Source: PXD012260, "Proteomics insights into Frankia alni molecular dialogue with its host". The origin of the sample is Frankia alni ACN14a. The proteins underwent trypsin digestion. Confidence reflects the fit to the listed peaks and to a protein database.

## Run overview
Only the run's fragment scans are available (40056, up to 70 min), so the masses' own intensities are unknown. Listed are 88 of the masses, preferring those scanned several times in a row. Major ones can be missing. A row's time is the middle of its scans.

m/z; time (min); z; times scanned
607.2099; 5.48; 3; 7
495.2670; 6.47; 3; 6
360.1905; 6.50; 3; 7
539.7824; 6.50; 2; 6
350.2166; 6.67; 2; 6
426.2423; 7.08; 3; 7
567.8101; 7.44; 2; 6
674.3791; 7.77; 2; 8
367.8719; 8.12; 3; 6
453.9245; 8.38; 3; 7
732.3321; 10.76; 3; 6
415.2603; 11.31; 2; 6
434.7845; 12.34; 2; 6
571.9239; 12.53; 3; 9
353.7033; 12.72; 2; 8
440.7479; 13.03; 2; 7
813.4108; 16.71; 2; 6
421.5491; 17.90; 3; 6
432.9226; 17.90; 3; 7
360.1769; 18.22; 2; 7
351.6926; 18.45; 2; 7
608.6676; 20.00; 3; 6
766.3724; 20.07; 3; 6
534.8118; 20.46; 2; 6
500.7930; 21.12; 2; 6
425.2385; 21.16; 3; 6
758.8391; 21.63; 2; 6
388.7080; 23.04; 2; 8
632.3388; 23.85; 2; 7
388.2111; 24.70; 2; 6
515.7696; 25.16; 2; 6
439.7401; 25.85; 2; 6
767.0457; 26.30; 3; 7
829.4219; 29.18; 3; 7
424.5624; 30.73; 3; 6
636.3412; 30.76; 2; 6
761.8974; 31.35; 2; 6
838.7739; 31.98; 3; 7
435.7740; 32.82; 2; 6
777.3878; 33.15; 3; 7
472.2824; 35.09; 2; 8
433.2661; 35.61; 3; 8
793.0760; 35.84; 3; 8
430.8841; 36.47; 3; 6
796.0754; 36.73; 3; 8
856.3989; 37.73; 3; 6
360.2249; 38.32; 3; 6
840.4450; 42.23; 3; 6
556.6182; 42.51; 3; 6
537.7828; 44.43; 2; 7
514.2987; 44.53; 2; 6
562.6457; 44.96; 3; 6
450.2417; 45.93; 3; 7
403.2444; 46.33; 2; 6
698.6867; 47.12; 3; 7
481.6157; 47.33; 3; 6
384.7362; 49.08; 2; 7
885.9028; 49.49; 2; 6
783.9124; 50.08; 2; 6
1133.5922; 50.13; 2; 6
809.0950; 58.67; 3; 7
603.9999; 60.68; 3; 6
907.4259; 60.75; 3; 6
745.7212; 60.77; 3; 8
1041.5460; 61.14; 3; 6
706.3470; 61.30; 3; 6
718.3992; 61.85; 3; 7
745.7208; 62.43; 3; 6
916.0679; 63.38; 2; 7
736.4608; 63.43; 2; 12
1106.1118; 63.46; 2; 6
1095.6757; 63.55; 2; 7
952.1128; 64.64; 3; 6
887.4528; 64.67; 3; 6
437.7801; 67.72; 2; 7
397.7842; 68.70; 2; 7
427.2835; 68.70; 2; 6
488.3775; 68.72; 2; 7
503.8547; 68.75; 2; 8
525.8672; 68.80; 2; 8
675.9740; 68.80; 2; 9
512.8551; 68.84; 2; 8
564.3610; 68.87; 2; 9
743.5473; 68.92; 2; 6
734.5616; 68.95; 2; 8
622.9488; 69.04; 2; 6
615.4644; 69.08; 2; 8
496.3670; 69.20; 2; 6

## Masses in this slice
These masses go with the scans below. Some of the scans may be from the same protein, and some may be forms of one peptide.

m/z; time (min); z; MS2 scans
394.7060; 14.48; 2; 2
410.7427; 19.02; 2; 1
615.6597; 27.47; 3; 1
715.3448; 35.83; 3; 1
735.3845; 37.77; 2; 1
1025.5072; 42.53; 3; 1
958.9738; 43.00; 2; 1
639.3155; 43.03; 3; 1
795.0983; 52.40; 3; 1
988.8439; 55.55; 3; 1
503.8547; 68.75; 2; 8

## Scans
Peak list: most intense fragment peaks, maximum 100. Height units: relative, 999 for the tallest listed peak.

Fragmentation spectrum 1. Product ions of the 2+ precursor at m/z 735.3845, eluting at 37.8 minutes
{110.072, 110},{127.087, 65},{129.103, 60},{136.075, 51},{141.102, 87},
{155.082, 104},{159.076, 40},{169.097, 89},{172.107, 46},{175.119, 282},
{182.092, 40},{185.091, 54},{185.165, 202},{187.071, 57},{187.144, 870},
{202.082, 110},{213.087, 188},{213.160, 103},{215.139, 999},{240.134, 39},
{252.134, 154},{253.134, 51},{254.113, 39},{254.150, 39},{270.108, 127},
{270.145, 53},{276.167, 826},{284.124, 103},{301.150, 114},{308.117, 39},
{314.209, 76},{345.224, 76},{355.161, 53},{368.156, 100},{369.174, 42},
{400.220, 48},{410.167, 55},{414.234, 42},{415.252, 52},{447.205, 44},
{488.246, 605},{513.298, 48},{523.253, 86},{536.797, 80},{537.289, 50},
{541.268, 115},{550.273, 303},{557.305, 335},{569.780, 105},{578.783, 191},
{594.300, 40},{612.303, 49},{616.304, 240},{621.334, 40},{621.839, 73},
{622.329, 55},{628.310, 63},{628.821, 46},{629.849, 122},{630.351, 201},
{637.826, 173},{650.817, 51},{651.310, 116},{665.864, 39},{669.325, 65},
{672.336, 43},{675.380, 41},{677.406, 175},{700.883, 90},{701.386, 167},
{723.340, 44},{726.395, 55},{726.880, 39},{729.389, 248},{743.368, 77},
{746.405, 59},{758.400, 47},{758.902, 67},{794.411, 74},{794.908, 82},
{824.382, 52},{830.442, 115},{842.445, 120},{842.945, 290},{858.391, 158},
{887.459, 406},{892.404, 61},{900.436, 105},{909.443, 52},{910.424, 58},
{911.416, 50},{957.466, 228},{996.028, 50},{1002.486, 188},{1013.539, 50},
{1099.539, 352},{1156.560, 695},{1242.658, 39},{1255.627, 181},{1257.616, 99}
First choice: TLVGPDGTLQPDTR
Probability correct: 99%
Labelled peaks:
| m/z | ion |
|---|---|
| 175.119 | y1 |
| 276.167 | y2 |
| 488.246 | y4 |
| 616.304 | y5 |
| 729.389 | y6 |
| 830.442 | y7 |
| 887.459 | y8 |
| 1002.486 | y9 |
| 1099.539 | y10 |
| 550.273 | y10++ |
| 1156.560 | y11 |
| 578.783 | y11++ |
| 1255.627 | y12 |
| 215.139 | b2 |
| 314.209 | b3 |
| 541.268 | y10-H2O++ |
| 569.780 | y11-H2O++ |
| 187.144 | a2 |
| 127.087 | GP-CO internal |
| 155.082 | GP internal |
| 159.076 | GT internal |
| 185.091 | PD-CO internal |
| 185.165 | LV-CO internal |
| 213.087 | PD internal |
| 213.160 | LV internal |
| 254.150 | VGP internal |
| 270.108 | GPD internal |
| 369.174 | VGPD internal |
| 400.220 | GTLQ internal |
| 612.303 | PDGTLQ internal |

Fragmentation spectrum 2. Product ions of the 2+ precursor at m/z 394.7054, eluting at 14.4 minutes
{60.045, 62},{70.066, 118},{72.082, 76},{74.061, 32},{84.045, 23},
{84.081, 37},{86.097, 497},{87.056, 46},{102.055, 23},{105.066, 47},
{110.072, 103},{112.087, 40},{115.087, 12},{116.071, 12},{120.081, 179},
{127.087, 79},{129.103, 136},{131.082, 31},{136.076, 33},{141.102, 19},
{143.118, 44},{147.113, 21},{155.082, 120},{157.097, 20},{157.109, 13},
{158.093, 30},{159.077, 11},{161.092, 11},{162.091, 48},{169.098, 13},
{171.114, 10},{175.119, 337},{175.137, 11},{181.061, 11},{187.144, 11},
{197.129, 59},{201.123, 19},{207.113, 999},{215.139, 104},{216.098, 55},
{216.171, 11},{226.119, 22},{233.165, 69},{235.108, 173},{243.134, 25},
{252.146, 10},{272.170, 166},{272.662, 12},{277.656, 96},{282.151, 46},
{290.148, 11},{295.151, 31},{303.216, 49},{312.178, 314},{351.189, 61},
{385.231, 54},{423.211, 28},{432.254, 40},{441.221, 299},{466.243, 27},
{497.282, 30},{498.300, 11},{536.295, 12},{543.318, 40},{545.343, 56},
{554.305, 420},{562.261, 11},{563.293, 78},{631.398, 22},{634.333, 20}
First choice: GPAPAYGR
Probability correct: 95%
Labelled peaks:
| m/z | ion |
|---|---|
| 175.119 | y1 |
| 466.243 | y4 |
| 563.293 | y5 |
| 282.151 | y5++ |
| 634.333 | y6 |
| 155.082 | b2 |
| 226.119 | b3 |
| 157.109 | y1-H2O |
| 158.093 | y1-NH3 |
| 127.087 | a2 |
| 70.066 | P immonium |
| 112.087 | R-NH3 immonium |
| 136.076 | Y immonium |

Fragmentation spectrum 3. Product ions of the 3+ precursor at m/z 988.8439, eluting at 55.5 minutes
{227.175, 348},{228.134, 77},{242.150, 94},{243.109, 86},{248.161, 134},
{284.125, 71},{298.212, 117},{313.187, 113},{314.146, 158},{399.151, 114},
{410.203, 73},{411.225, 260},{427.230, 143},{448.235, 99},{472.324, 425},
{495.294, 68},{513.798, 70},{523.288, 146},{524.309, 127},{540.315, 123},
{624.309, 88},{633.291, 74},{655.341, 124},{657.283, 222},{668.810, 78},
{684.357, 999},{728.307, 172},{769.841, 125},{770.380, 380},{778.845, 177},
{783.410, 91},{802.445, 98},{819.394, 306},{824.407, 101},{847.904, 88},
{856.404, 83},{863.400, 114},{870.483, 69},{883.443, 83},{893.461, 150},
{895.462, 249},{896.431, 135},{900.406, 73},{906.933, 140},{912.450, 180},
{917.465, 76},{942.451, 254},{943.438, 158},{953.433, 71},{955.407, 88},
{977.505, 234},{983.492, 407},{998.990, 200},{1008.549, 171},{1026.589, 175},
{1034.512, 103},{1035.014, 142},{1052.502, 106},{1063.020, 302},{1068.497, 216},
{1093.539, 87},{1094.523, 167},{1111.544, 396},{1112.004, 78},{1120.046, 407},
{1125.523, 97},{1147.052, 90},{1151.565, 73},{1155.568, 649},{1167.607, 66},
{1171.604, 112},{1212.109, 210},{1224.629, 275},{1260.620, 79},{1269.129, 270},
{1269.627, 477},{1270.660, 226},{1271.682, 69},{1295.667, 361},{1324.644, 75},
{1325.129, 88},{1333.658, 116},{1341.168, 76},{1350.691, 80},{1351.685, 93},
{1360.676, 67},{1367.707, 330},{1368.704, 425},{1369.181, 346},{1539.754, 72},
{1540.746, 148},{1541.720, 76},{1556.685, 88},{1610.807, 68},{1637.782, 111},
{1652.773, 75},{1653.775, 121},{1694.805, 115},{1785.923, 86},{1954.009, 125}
First choice: IIAQNLANGALATGDGDPEDRWPDLLAR picked at isotope +2
Probability correct: 99%
Labelled peaks:
| m/z | ion |
|---|---|
| 472.324 | y4 |
| 870.483 | y7 |
| 1026.589 | y8 |
| 513.798 | y8++ |
| 1270.660 | y10 |
| 1367.707 | y11 |
| 684.357 | y11++ |
| 1539.754 | y13 |
| 770.380 | y13++ |
| 856.404 | y15++ |
| 906.933 | y16++ |
| 942.451 | y17++ |
| 998.990 | y18++ |
| 1034.512 | y19++ |
| 1063.020 | y20++ |
| 1120.046 | y21++ |
| 1155.568 | y22++ |
| 1212.109 | y23++ |
| 1269.129 | y24++ |
| 227.175 | b2 |
| 298.212 | b3 |
| 540.315 | b5 |
| 427.230 | y7-NH3++ |
| 1350.691 | y11-NH3 |
| 1637.782 | y14-NH3 |
| 819.394 | y14-NH3++ |
| 1694.805 | y15-NH3 |
| 847.904 | y15-NH3++ |
| 1111.544 | y21-NH3++ |
| 1147.052 | y22-NH3++ |
| 1260.620 | y24-NH3++ |
| 1324.644 | y25-NH3++ |
| 523.288 | b5-NH3 |
| 228.134 | NL internal |
| 242.150 | GAL internal |
| 243.109 | QN internal |
| 313.187 | IAQ internal |
| 314.146 | AQN internal |
| 399.151 | GDPE internal |
| 1035.014 | y19++ iso1 |
| 1269.627 | y24++ iso1 |
| 1351.685 | y11-NH3 iso1 |
| 1368.704 | y11 iso1 |
| 1540.746 | y13 iso1 |

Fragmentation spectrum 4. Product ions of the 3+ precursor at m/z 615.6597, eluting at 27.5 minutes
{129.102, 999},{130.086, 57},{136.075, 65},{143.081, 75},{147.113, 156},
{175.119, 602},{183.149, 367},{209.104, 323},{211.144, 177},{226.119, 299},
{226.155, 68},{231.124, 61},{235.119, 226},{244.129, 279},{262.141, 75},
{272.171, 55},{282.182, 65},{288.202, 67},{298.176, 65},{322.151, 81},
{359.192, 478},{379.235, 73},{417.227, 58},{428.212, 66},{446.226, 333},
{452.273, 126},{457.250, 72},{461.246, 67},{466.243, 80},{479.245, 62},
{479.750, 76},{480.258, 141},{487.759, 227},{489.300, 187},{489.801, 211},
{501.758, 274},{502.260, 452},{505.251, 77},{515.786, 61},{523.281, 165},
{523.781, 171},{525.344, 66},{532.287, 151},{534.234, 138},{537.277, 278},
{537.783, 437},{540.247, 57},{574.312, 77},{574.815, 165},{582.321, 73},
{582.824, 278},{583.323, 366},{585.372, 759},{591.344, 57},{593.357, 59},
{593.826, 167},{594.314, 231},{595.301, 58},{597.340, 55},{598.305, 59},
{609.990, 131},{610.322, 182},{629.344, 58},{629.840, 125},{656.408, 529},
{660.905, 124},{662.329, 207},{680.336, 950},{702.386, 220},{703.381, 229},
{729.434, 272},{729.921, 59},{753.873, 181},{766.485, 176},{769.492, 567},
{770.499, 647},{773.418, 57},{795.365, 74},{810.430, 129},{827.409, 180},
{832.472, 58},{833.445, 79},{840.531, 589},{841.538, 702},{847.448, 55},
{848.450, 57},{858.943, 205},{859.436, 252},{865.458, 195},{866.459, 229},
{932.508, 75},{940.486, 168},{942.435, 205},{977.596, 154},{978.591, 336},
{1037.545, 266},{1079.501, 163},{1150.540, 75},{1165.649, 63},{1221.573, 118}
First choice: KPLSVVAAHFDPHSPDK
Probability correct: 99%
Labelled peaks:
| m/z | ion |
|---|---|
| 147.113 | y1 |
| 262.141 | y2 |
| 359.192 | y3 |
| 446.226 | y4 |
| 680.336 | y6 |
| 795.365 | y7 |
| 942.435 | y8 |
| 1079.501 | y9 |
| 540.247 | y9++ |
| 1150.540 | y10 |
| 1221.573 | y11 |
| 753.873 | y14++ |
| 858.943 | y16++ |
| 226.155 | b2 |
| 525.344 | b5 |
| 766.485 | b8 |
| 452.273 | b9++ |
| 1165.649 | b11 |
| 583.323 | b11++ |
| 129.102 | y1-H2O |
| 130.086 | y1-NH3 |
| 244.129 | y2-H2O |
| 428.212 | y4-H2O |
| 662.329 | y6-H2O |
| 574.312 | b11-H2O++ |
| 574.815 | b11-NH3++ |
| 609.990 | parent-NH3+++ |
| 298.176 | PLS internal |
| 322.151 | PHS internal |
| 534.234 | PHSPD internal |
| 610.322 | parent-NH3+++ iso1 |

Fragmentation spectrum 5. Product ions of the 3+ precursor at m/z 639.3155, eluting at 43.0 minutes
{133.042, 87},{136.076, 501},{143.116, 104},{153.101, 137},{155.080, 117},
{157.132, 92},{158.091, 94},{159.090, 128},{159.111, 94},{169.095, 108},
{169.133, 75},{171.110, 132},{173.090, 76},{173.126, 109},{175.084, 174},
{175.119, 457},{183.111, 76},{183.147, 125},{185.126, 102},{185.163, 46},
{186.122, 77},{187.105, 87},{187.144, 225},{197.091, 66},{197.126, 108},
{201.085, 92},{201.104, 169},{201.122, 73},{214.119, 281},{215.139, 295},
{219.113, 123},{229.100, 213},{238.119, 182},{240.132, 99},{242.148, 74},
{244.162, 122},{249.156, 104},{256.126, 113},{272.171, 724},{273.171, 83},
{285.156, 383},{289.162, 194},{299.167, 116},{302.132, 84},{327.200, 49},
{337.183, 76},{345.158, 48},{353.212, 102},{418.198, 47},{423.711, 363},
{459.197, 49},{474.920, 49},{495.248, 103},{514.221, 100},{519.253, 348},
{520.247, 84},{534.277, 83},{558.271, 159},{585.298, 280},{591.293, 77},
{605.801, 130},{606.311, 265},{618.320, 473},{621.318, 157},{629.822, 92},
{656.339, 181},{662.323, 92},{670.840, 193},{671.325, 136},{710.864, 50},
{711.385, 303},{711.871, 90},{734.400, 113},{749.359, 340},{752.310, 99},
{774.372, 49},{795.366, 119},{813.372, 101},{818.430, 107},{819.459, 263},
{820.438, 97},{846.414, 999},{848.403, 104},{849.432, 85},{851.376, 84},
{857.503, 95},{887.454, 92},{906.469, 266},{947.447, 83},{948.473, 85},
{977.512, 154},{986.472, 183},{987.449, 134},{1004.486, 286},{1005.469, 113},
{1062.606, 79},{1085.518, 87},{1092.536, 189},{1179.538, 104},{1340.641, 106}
First choice: VNALC(cam)PGTVGTPMVTENR
Probability correct: 99%
Labelled peaks:
| m/z | ion |
|---|---|
| 175.119 | y1 |
| 289.162 | y2 |
| 519.253 | y4 |
| 618.320 | y5 |
| 749.359 | y6 |
| 846.414 | y7 |
| 423.711 | y7++ |
| 1004.486 | y9 |
| 214.119 | b2 |
| 285.156 | b3 |
| 558.271 | b5 |
| 158.091 | y1-NH3 |
| 986.472 | y9-H2O |
| 987.449 | y9-NH3 |
| 670.840 | y13-H2O++ |
| 671.325 | y13-NH3++ |
| 197.091 | b2-NH3 |
| 186.122 | a2 |
| 345.158 | ALC(cam) internal |
| 133.042 | C(cam) immonium |

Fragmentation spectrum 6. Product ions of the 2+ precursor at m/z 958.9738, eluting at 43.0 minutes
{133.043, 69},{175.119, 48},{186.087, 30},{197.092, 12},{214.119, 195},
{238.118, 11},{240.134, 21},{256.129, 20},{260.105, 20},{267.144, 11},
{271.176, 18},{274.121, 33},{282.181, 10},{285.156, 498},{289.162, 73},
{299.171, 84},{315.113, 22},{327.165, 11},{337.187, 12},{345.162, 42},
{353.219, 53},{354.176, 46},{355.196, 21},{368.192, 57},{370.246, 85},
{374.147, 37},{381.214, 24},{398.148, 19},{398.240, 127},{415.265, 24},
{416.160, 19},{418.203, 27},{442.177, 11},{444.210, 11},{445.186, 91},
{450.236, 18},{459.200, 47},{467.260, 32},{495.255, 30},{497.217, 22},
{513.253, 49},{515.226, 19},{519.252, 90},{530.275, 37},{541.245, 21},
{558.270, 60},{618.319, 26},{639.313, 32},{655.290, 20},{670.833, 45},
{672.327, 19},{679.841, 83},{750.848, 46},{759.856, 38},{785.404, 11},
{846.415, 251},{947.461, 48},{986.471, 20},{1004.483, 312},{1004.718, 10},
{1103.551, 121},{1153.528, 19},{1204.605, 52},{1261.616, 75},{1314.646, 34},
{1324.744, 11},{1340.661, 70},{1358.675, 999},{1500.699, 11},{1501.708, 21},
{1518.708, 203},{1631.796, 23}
First choice: VNALC(cam)PGTVGTPMVTENR picked at isotope +1
Probability correct: 99%
Labelled peaks:
| m/z | ion |
|---|---|
| 175.119 | y1 |
| 289.162 | y2 |
| 418.203 | y3 |
| 519.252 | y4 |
| 618.319 | y5 |
| 846.415 | y7 |
| 947.461 | y8 |
| 1004.483 | y9 |
| 1103.551 | y10 |
| 1204.605 | y11 |
| 1261.616 | y12 |
| 1358.675 | y13 |
| 679.841 | y13++ |
| 1518.708 | y14 |
| 759.856 | y14++ |
| 1631.796 | y15 |
| 214.119 | b2 |
| 285.156 | b3 |
| 398.240 | b4 |
| 558.270 | b5 |
| 986.471 | y9-H2O |
| 1340.661 | y13-H2O |
| 670.833 | y13-H2O++ |
| 1500.699 | y14-H2O |
| 750.848 | y14-H2O++ |
| 197.092 | b2-NH3 |
| 267.144 | b3-H2O |
| 381.214 | b4-NH3 |
| 541.245 | b5-NH3 |
| 370.246 | a4 |
| 530.275 | a5 |
| 186.087 | NA internal |
| 238.118 | PGT-H2O internal |
| 256.129 | PGT internal |
| 274.121 | LC(cam) internal |
| 299.171 | NAL internal |
| 315.113 | C(cam)PG internal |
| 345.162 | ALC(cam) internal |
| 355.196 | PGTV internal |
| 416.160 | C(cam)PGT internal |
| 444.210 | VTEN internal |
| 459.200 | NALC(cam) internal |
| 133.043 | C(cam) immonium |
| 1501.708 | y14-H2O iso1 |

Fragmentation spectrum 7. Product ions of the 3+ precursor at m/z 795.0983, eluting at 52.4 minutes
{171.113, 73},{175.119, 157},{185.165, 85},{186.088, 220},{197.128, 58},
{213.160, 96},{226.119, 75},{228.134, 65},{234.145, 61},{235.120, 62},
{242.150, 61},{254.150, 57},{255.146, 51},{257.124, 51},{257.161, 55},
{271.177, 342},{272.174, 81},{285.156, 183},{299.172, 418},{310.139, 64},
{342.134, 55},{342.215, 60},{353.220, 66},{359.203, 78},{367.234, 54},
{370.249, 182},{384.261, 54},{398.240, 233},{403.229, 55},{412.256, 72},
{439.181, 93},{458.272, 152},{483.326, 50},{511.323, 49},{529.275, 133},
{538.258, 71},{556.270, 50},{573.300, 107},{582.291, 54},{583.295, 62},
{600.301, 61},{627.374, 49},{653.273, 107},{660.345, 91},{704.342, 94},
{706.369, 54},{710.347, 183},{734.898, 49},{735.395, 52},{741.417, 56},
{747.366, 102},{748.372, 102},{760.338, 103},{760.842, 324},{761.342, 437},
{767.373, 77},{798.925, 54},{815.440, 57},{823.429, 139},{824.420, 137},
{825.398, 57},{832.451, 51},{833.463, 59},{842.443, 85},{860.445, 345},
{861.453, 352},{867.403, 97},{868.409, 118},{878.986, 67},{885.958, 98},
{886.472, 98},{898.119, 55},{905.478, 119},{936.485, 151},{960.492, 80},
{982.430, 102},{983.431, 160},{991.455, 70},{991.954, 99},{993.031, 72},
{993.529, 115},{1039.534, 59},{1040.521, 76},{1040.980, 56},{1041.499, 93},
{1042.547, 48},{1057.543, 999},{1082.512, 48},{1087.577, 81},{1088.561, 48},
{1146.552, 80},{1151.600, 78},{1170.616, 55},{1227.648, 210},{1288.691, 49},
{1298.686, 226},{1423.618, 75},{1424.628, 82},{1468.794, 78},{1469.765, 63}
First choice: GGAIVLTSSGAGLAGIPHLGAYNASK picked at isotope +1
Probability correct: 99%
Labelled peaks:
| m/z | ion |
|---|---|
| 234.145 | y2 |
| 582.291 | y5 |
| 710.347 | y7 |
| 823.429 | y8 |
| 960.492 | y9 |
| 1057.543 | y10 |
| 529.275 | y10++ |
| 1170.616 | y11 |
| 1227.648 | y12 |
| 1298.686 | y13 |
| 1468.794 | y15 |
| 734.898 | y15++ |
| 798.925 | y17++ |
| 842.443 | y18++ |
| 885.958 | y19++ |
| 936.485 | y20++ |
| 993.031 | y21++ |
| 186.088 | b3 |
| 299.172 | b4 |
| 398.240 | b5 |
| 511.323 | b6 |
| 1039.534 | y10-H2O |
| 1040.521 | y10-NH3 |
| 271.177 | a4 |
| 483.326 | a6 |
| 242.150 | GAI internal |
| 583.295 | y5 iso1 |
| 735.395 | y15++ iso1 |
| 993.529 | y21++ iso1 |

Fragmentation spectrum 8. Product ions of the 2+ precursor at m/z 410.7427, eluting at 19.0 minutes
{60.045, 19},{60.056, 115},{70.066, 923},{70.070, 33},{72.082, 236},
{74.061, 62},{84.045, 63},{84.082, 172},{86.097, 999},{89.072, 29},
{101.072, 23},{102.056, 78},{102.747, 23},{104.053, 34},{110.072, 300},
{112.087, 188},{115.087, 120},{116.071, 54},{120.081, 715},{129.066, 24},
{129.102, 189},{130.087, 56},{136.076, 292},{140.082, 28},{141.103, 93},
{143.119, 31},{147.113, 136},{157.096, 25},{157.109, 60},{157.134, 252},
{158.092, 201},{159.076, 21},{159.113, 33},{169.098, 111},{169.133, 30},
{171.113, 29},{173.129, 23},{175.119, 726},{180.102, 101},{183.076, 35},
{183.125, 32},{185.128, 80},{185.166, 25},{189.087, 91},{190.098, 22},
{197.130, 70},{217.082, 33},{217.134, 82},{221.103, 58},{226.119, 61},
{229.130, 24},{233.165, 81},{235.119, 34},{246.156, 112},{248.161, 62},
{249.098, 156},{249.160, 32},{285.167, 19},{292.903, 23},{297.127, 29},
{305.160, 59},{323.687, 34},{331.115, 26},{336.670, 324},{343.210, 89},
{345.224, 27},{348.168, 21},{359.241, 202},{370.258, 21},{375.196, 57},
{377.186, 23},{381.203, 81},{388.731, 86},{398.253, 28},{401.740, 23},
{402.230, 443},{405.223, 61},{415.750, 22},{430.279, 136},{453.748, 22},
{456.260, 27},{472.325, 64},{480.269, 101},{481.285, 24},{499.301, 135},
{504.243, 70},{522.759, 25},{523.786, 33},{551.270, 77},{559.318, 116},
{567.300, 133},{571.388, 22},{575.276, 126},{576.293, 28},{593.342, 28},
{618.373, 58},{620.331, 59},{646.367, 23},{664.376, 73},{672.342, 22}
First choice: RAGITFR
Probability correct: 99%
Labelled peaks:
| m/z | ion |
|---|---|
| 175.119 | y1 |
| 593.342 | y5 |
| 664.376 | y6 |
| 285.167 | b3 |
| 398.253 | b4 |
| 499.301 | b5 |
| 646.367 | b6 |
| 323.687 | b6++ |
| 157.109 | y1-H2O |
| 158.092 | y1-NH3 |
| 305.160 | y2-NH3 |
| 405.223 | y3-H2O |
| 481.285 | b5-H2O |
| 370.258 | a4 |
| 618.373 | a6 |
| 401.740 | parent-H2O++ |
| 402.230 | parent-NH3++ |
| 74.061 | T immonium |
| 86.097 | L/I immonium |
| 112.087 | R-NH3 immonium |
| 120.081 | F immonium |

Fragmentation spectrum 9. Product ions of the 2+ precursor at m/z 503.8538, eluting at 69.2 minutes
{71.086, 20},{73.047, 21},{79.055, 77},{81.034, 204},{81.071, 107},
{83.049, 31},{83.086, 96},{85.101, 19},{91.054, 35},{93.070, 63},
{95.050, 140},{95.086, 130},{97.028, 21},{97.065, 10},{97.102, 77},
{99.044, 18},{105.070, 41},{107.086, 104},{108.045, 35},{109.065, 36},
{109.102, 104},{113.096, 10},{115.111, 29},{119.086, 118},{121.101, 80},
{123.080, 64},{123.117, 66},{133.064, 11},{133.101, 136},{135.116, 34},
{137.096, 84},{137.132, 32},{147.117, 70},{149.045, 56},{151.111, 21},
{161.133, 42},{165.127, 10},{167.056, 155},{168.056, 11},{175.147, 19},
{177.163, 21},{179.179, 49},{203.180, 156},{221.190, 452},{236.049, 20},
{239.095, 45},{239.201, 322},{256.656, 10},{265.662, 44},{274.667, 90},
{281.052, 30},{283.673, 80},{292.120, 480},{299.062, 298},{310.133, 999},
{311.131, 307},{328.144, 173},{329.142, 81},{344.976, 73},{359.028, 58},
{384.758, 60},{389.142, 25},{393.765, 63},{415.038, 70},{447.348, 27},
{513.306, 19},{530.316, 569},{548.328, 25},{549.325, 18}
First choice: unidentified

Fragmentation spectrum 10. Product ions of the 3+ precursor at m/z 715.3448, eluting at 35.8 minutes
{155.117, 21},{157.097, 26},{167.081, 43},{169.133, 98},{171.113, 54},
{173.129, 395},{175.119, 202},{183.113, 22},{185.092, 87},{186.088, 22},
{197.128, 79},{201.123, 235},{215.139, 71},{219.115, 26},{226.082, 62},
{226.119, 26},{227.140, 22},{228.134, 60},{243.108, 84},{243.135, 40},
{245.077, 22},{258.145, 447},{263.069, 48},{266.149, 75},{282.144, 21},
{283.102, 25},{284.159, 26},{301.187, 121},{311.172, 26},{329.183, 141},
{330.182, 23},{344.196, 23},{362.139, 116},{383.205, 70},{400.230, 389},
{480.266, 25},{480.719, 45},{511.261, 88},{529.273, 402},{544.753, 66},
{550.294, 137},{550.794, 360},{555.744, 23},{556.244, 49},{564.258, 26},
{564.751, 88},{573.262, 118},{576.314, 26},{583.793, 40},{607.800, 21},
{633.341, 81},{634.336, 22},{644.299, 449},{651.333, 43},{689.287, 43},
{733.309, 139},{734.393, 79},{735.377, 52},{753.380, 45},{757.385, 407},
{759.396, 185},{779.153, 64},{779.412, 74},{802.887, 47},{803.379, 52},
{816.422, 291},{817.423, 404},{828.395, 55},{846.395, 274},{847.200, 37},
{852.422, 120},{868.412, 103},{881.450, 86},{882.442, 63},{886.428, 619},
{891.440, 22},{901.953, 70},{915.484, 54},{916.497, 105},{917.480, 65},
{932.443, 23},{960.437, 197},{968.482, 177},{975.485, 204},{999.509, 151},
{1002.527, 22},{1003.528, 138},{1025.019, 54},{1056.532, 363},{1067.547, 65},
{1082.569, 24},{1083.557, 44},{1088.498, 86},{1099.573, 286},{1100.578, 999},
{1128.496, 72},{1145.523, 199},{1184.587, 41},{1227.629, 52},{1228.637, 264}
First choice: SDGRDTTLNQGLELDEPQR
Probability correct: 99%
Labelled peaks:
| m/z | ion |
|---|---|
| 175.119 | y1 |
| 400.230 | y3 |
| 529.273 | y4 |
| 644.299 | y5 |
| 757.385 | y6 |
| 886.428 | y7 |
| 999.509 | y8 |
| 1056.532 | y9 |
| 1184.587 | y10 |
| 733.309 | b7 |
| 846.395 | b8 |
| 960.437 | b9 |
| 480.719 | b9++ |
| 1088.498 | b10 |
| 544.753 | b10++ |
| 1145.523 | b11 |
| 573.262 | b11++ |
| 383.205 | y3-NH3 |
| 511.261 | y4-H2O |
| 868.412 | y7-H2O |
| 583.793 | y10-H2O++ |
| 1128.496 | b11-NH3 |
| 564.258 | b11-H2O++ |
| 564.751 | b11-NH3++ |
| 932.443 | a9 |
Probably co-isolated: TVGAPSVGPGELTSR, 2+, precursor 714.38. Ions: b2 201.123, b3 258.145, b4 329.183, y7 759.396, y8 816.422, y9 915.484, y10 1002.527, y11 1099.573, y13 1227.629

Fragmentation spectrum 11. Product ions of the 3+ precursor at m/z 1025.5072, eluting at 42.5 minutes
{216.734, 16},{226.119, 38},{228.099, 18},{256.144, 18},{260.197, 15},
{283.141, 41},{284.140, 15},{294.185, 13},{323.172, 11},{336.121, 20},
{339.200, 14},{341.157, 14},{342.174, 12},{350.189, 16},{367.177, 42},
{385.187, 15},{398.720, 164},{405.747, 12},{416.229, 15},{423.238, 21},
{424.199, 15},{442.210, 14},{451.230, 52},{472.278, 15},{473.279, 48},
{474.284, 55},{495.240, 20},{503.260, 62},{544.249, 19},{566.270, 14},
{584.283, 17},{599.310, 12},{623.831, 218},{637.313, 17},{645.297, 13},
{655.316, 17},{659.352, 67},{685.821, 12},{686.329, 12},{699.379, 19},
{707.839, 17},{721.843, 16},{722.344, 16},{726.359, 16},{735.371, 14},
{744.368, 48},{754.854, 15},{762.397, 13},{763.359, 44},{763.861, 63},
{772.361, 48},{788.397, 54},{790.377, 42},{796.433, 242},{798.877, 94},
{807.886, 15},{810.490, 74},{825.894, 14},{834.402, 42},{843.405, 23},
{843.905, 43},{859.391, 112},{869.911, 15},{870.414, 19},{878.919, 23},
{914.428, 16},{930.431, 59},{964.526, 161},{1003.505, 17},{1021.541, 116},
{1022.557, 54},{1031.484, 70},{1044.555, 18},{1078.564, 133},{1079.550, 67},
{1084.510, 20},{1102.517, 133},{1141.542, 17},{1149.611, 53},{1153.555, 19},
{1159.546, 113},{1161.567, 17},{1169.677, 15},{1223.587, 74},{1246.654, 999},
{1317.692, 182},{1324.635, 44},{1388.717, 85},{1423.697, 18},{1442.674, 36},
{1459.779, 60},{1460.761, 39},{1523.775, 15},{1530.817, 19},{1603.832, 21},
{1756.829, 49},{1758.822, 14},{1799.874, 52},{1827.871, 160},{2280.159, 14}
First choice: TGRNDTVDATAGPWTAAAAPAGGPAPPVSGRPS picked at isotope +1
Probability correct: 99%
Labelled peaks:
| m/z | ion |
|---|---|
| 416.229 | y4 |
| 503.260 | y5 |
| 699.379 | y7 |
| 350.189 | y7++ |
| 796.433 | y8 |
| 398.720 | y8++ |
| 964.526 | y10 |
| 1021.541 | y11 |
| 1078.564 | y12 |
| 1149.611 | y13 |
| 1246.654 | y14 |
| 623.831 | y14++ |
| 1317.692 | y15 |
| 659.352 | y15++ |
| 1388.717 | y16 |
| 1459.779 | y17 |
| 1530.817 | y18 |
| 544.249 | b5 |
| 645.297 | b6 |
| 744.368 | b7 |
| 859.391 | b8 |
| 930.431 | b9 |
| 1031.484 | b10 |
| 1102.517 | b11 |
| 1159.546 | b12 |
| 1442.674 | b14 |
| 721.843 | b14++ |
| 772.361 | b15++ |
| 807.886 | b16++ |
| 843.405 | b17++ |
| 1756.829 | b18 |
| 878.919 | b18++ |
| 1827.871 | b19 |
| 914.428 | b19++ |
| 342.174 | y3-NH3 |
| 726.359 | b7-H2O |
| 1084.510 | b11-H2O |
| 1141.542 | b12-H2O |
| 763.359 | b15-H2O++ |
| 763.861 | b15-NH3++ |
| 798.877 | b16-H2O++ |
| 834.402 | b17-H2O++ |
| 869.911 | b18-H2O++ |
| 870.414 | b18-NH3++ |
| 1799.874 | a19 |
| 226.119 | AGP internal |
| 256.144 | PW-CO internal |
| 283.141 | PAGG internal |
| 284.140 | PW internal |
| 294.185 | PPV internal |
| 323.172 | GPAP internal |
| 367.177 | PWT-H2O internal |
| 385.187 | PWT internal |
| 442.210 | GPWT internal |
| 451.230 | PAGGPA internal |
| 722.344 | b14++ iso1 |
| 843.905 | b17++ iso1 |

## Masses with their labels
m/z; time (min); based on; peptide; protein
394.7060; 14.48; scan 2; GPAPAYGR; Endonuclease/exonuclease/phosphatase domain-containing protein (Q0RM73)
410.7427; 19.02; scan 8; RAGITFR; Phytanoyl-CoA dioxygenase (Q0RTX3)
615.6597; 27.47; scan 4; KPLSVVAAHFDPHSPDK; Endonuclease/exonuclease/phosphatase domain-containing protein (Q0RM73)
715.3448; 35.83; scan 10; SDGRDTTLNQGLELDEPQR; Phytanoyl-CoA dioxygenase (Q0RTX3)
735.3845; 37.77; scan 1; TLVGPDGTLQPDTR; Endonuclease/exonuclease/phosphatase domain-containing protein (Q0RM73)
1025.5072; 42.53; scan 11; TGRNDTVDATAGPWTAAAAPAGGPAPPVSGRPS picked at isotope +1; Phytanoyl-CoA dioxygenase (Q0RTX3)
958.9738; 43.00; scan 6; VNALC(cam)PGTVGTPMVTENR picked at isotope +1; Carveol dehydrogenase ((+)-trans-carveol dehydrogenase) (CDH) (Q0RKL5)
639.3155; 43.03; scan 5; VNALC(cam)PGTVGTPMVTENR; Carveol dehydrogenase ((+)-trans-carveol dehydrogenase) (CDH) (Q0RKL5)
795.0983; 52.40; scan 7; GGAIVLTSSGAGLAGIPHLGAYNASK picked at isotope +1; Carveol dehydrogenase ((+)-trans-carveol dehydrogenase) (CDH) (Q0RKL5)
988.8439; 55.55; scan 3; IIAQNLANGALATGDGDPEDRWPDLLAR picked at isotope +2; Endonuclease/exonuclease/phosphatase domain-containing protein (Q0RM73)
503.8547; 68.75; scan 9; unknown; -

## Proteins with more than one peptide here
- Scans 1, 2, 3 and 4: 4 peptides of Endonuclease/exonuclease/phosphatase domain-containing protein (FRAAL2735, Q0RM73). These scans cover residues 5-32, 118-134, 166-173 and 183-196 of its 281 residues.
- Scans 5, 6 and 7: 2 peptides of Carveol dehydrogenase ((+)-trans-carveol dehydrogenase) (CDH) (FRAAL3298, Q0RKL5). These scans cover residues 148-173 and 194-211 of its 279 residues.
- Scans 8, 10 and 11: 3 peptides of Phytanoyl-CoA dioxygenase (FRAAL0297, Q0RTX3). These scans cover residues 153-171, 204-210 and 249-281 of its 281 residues.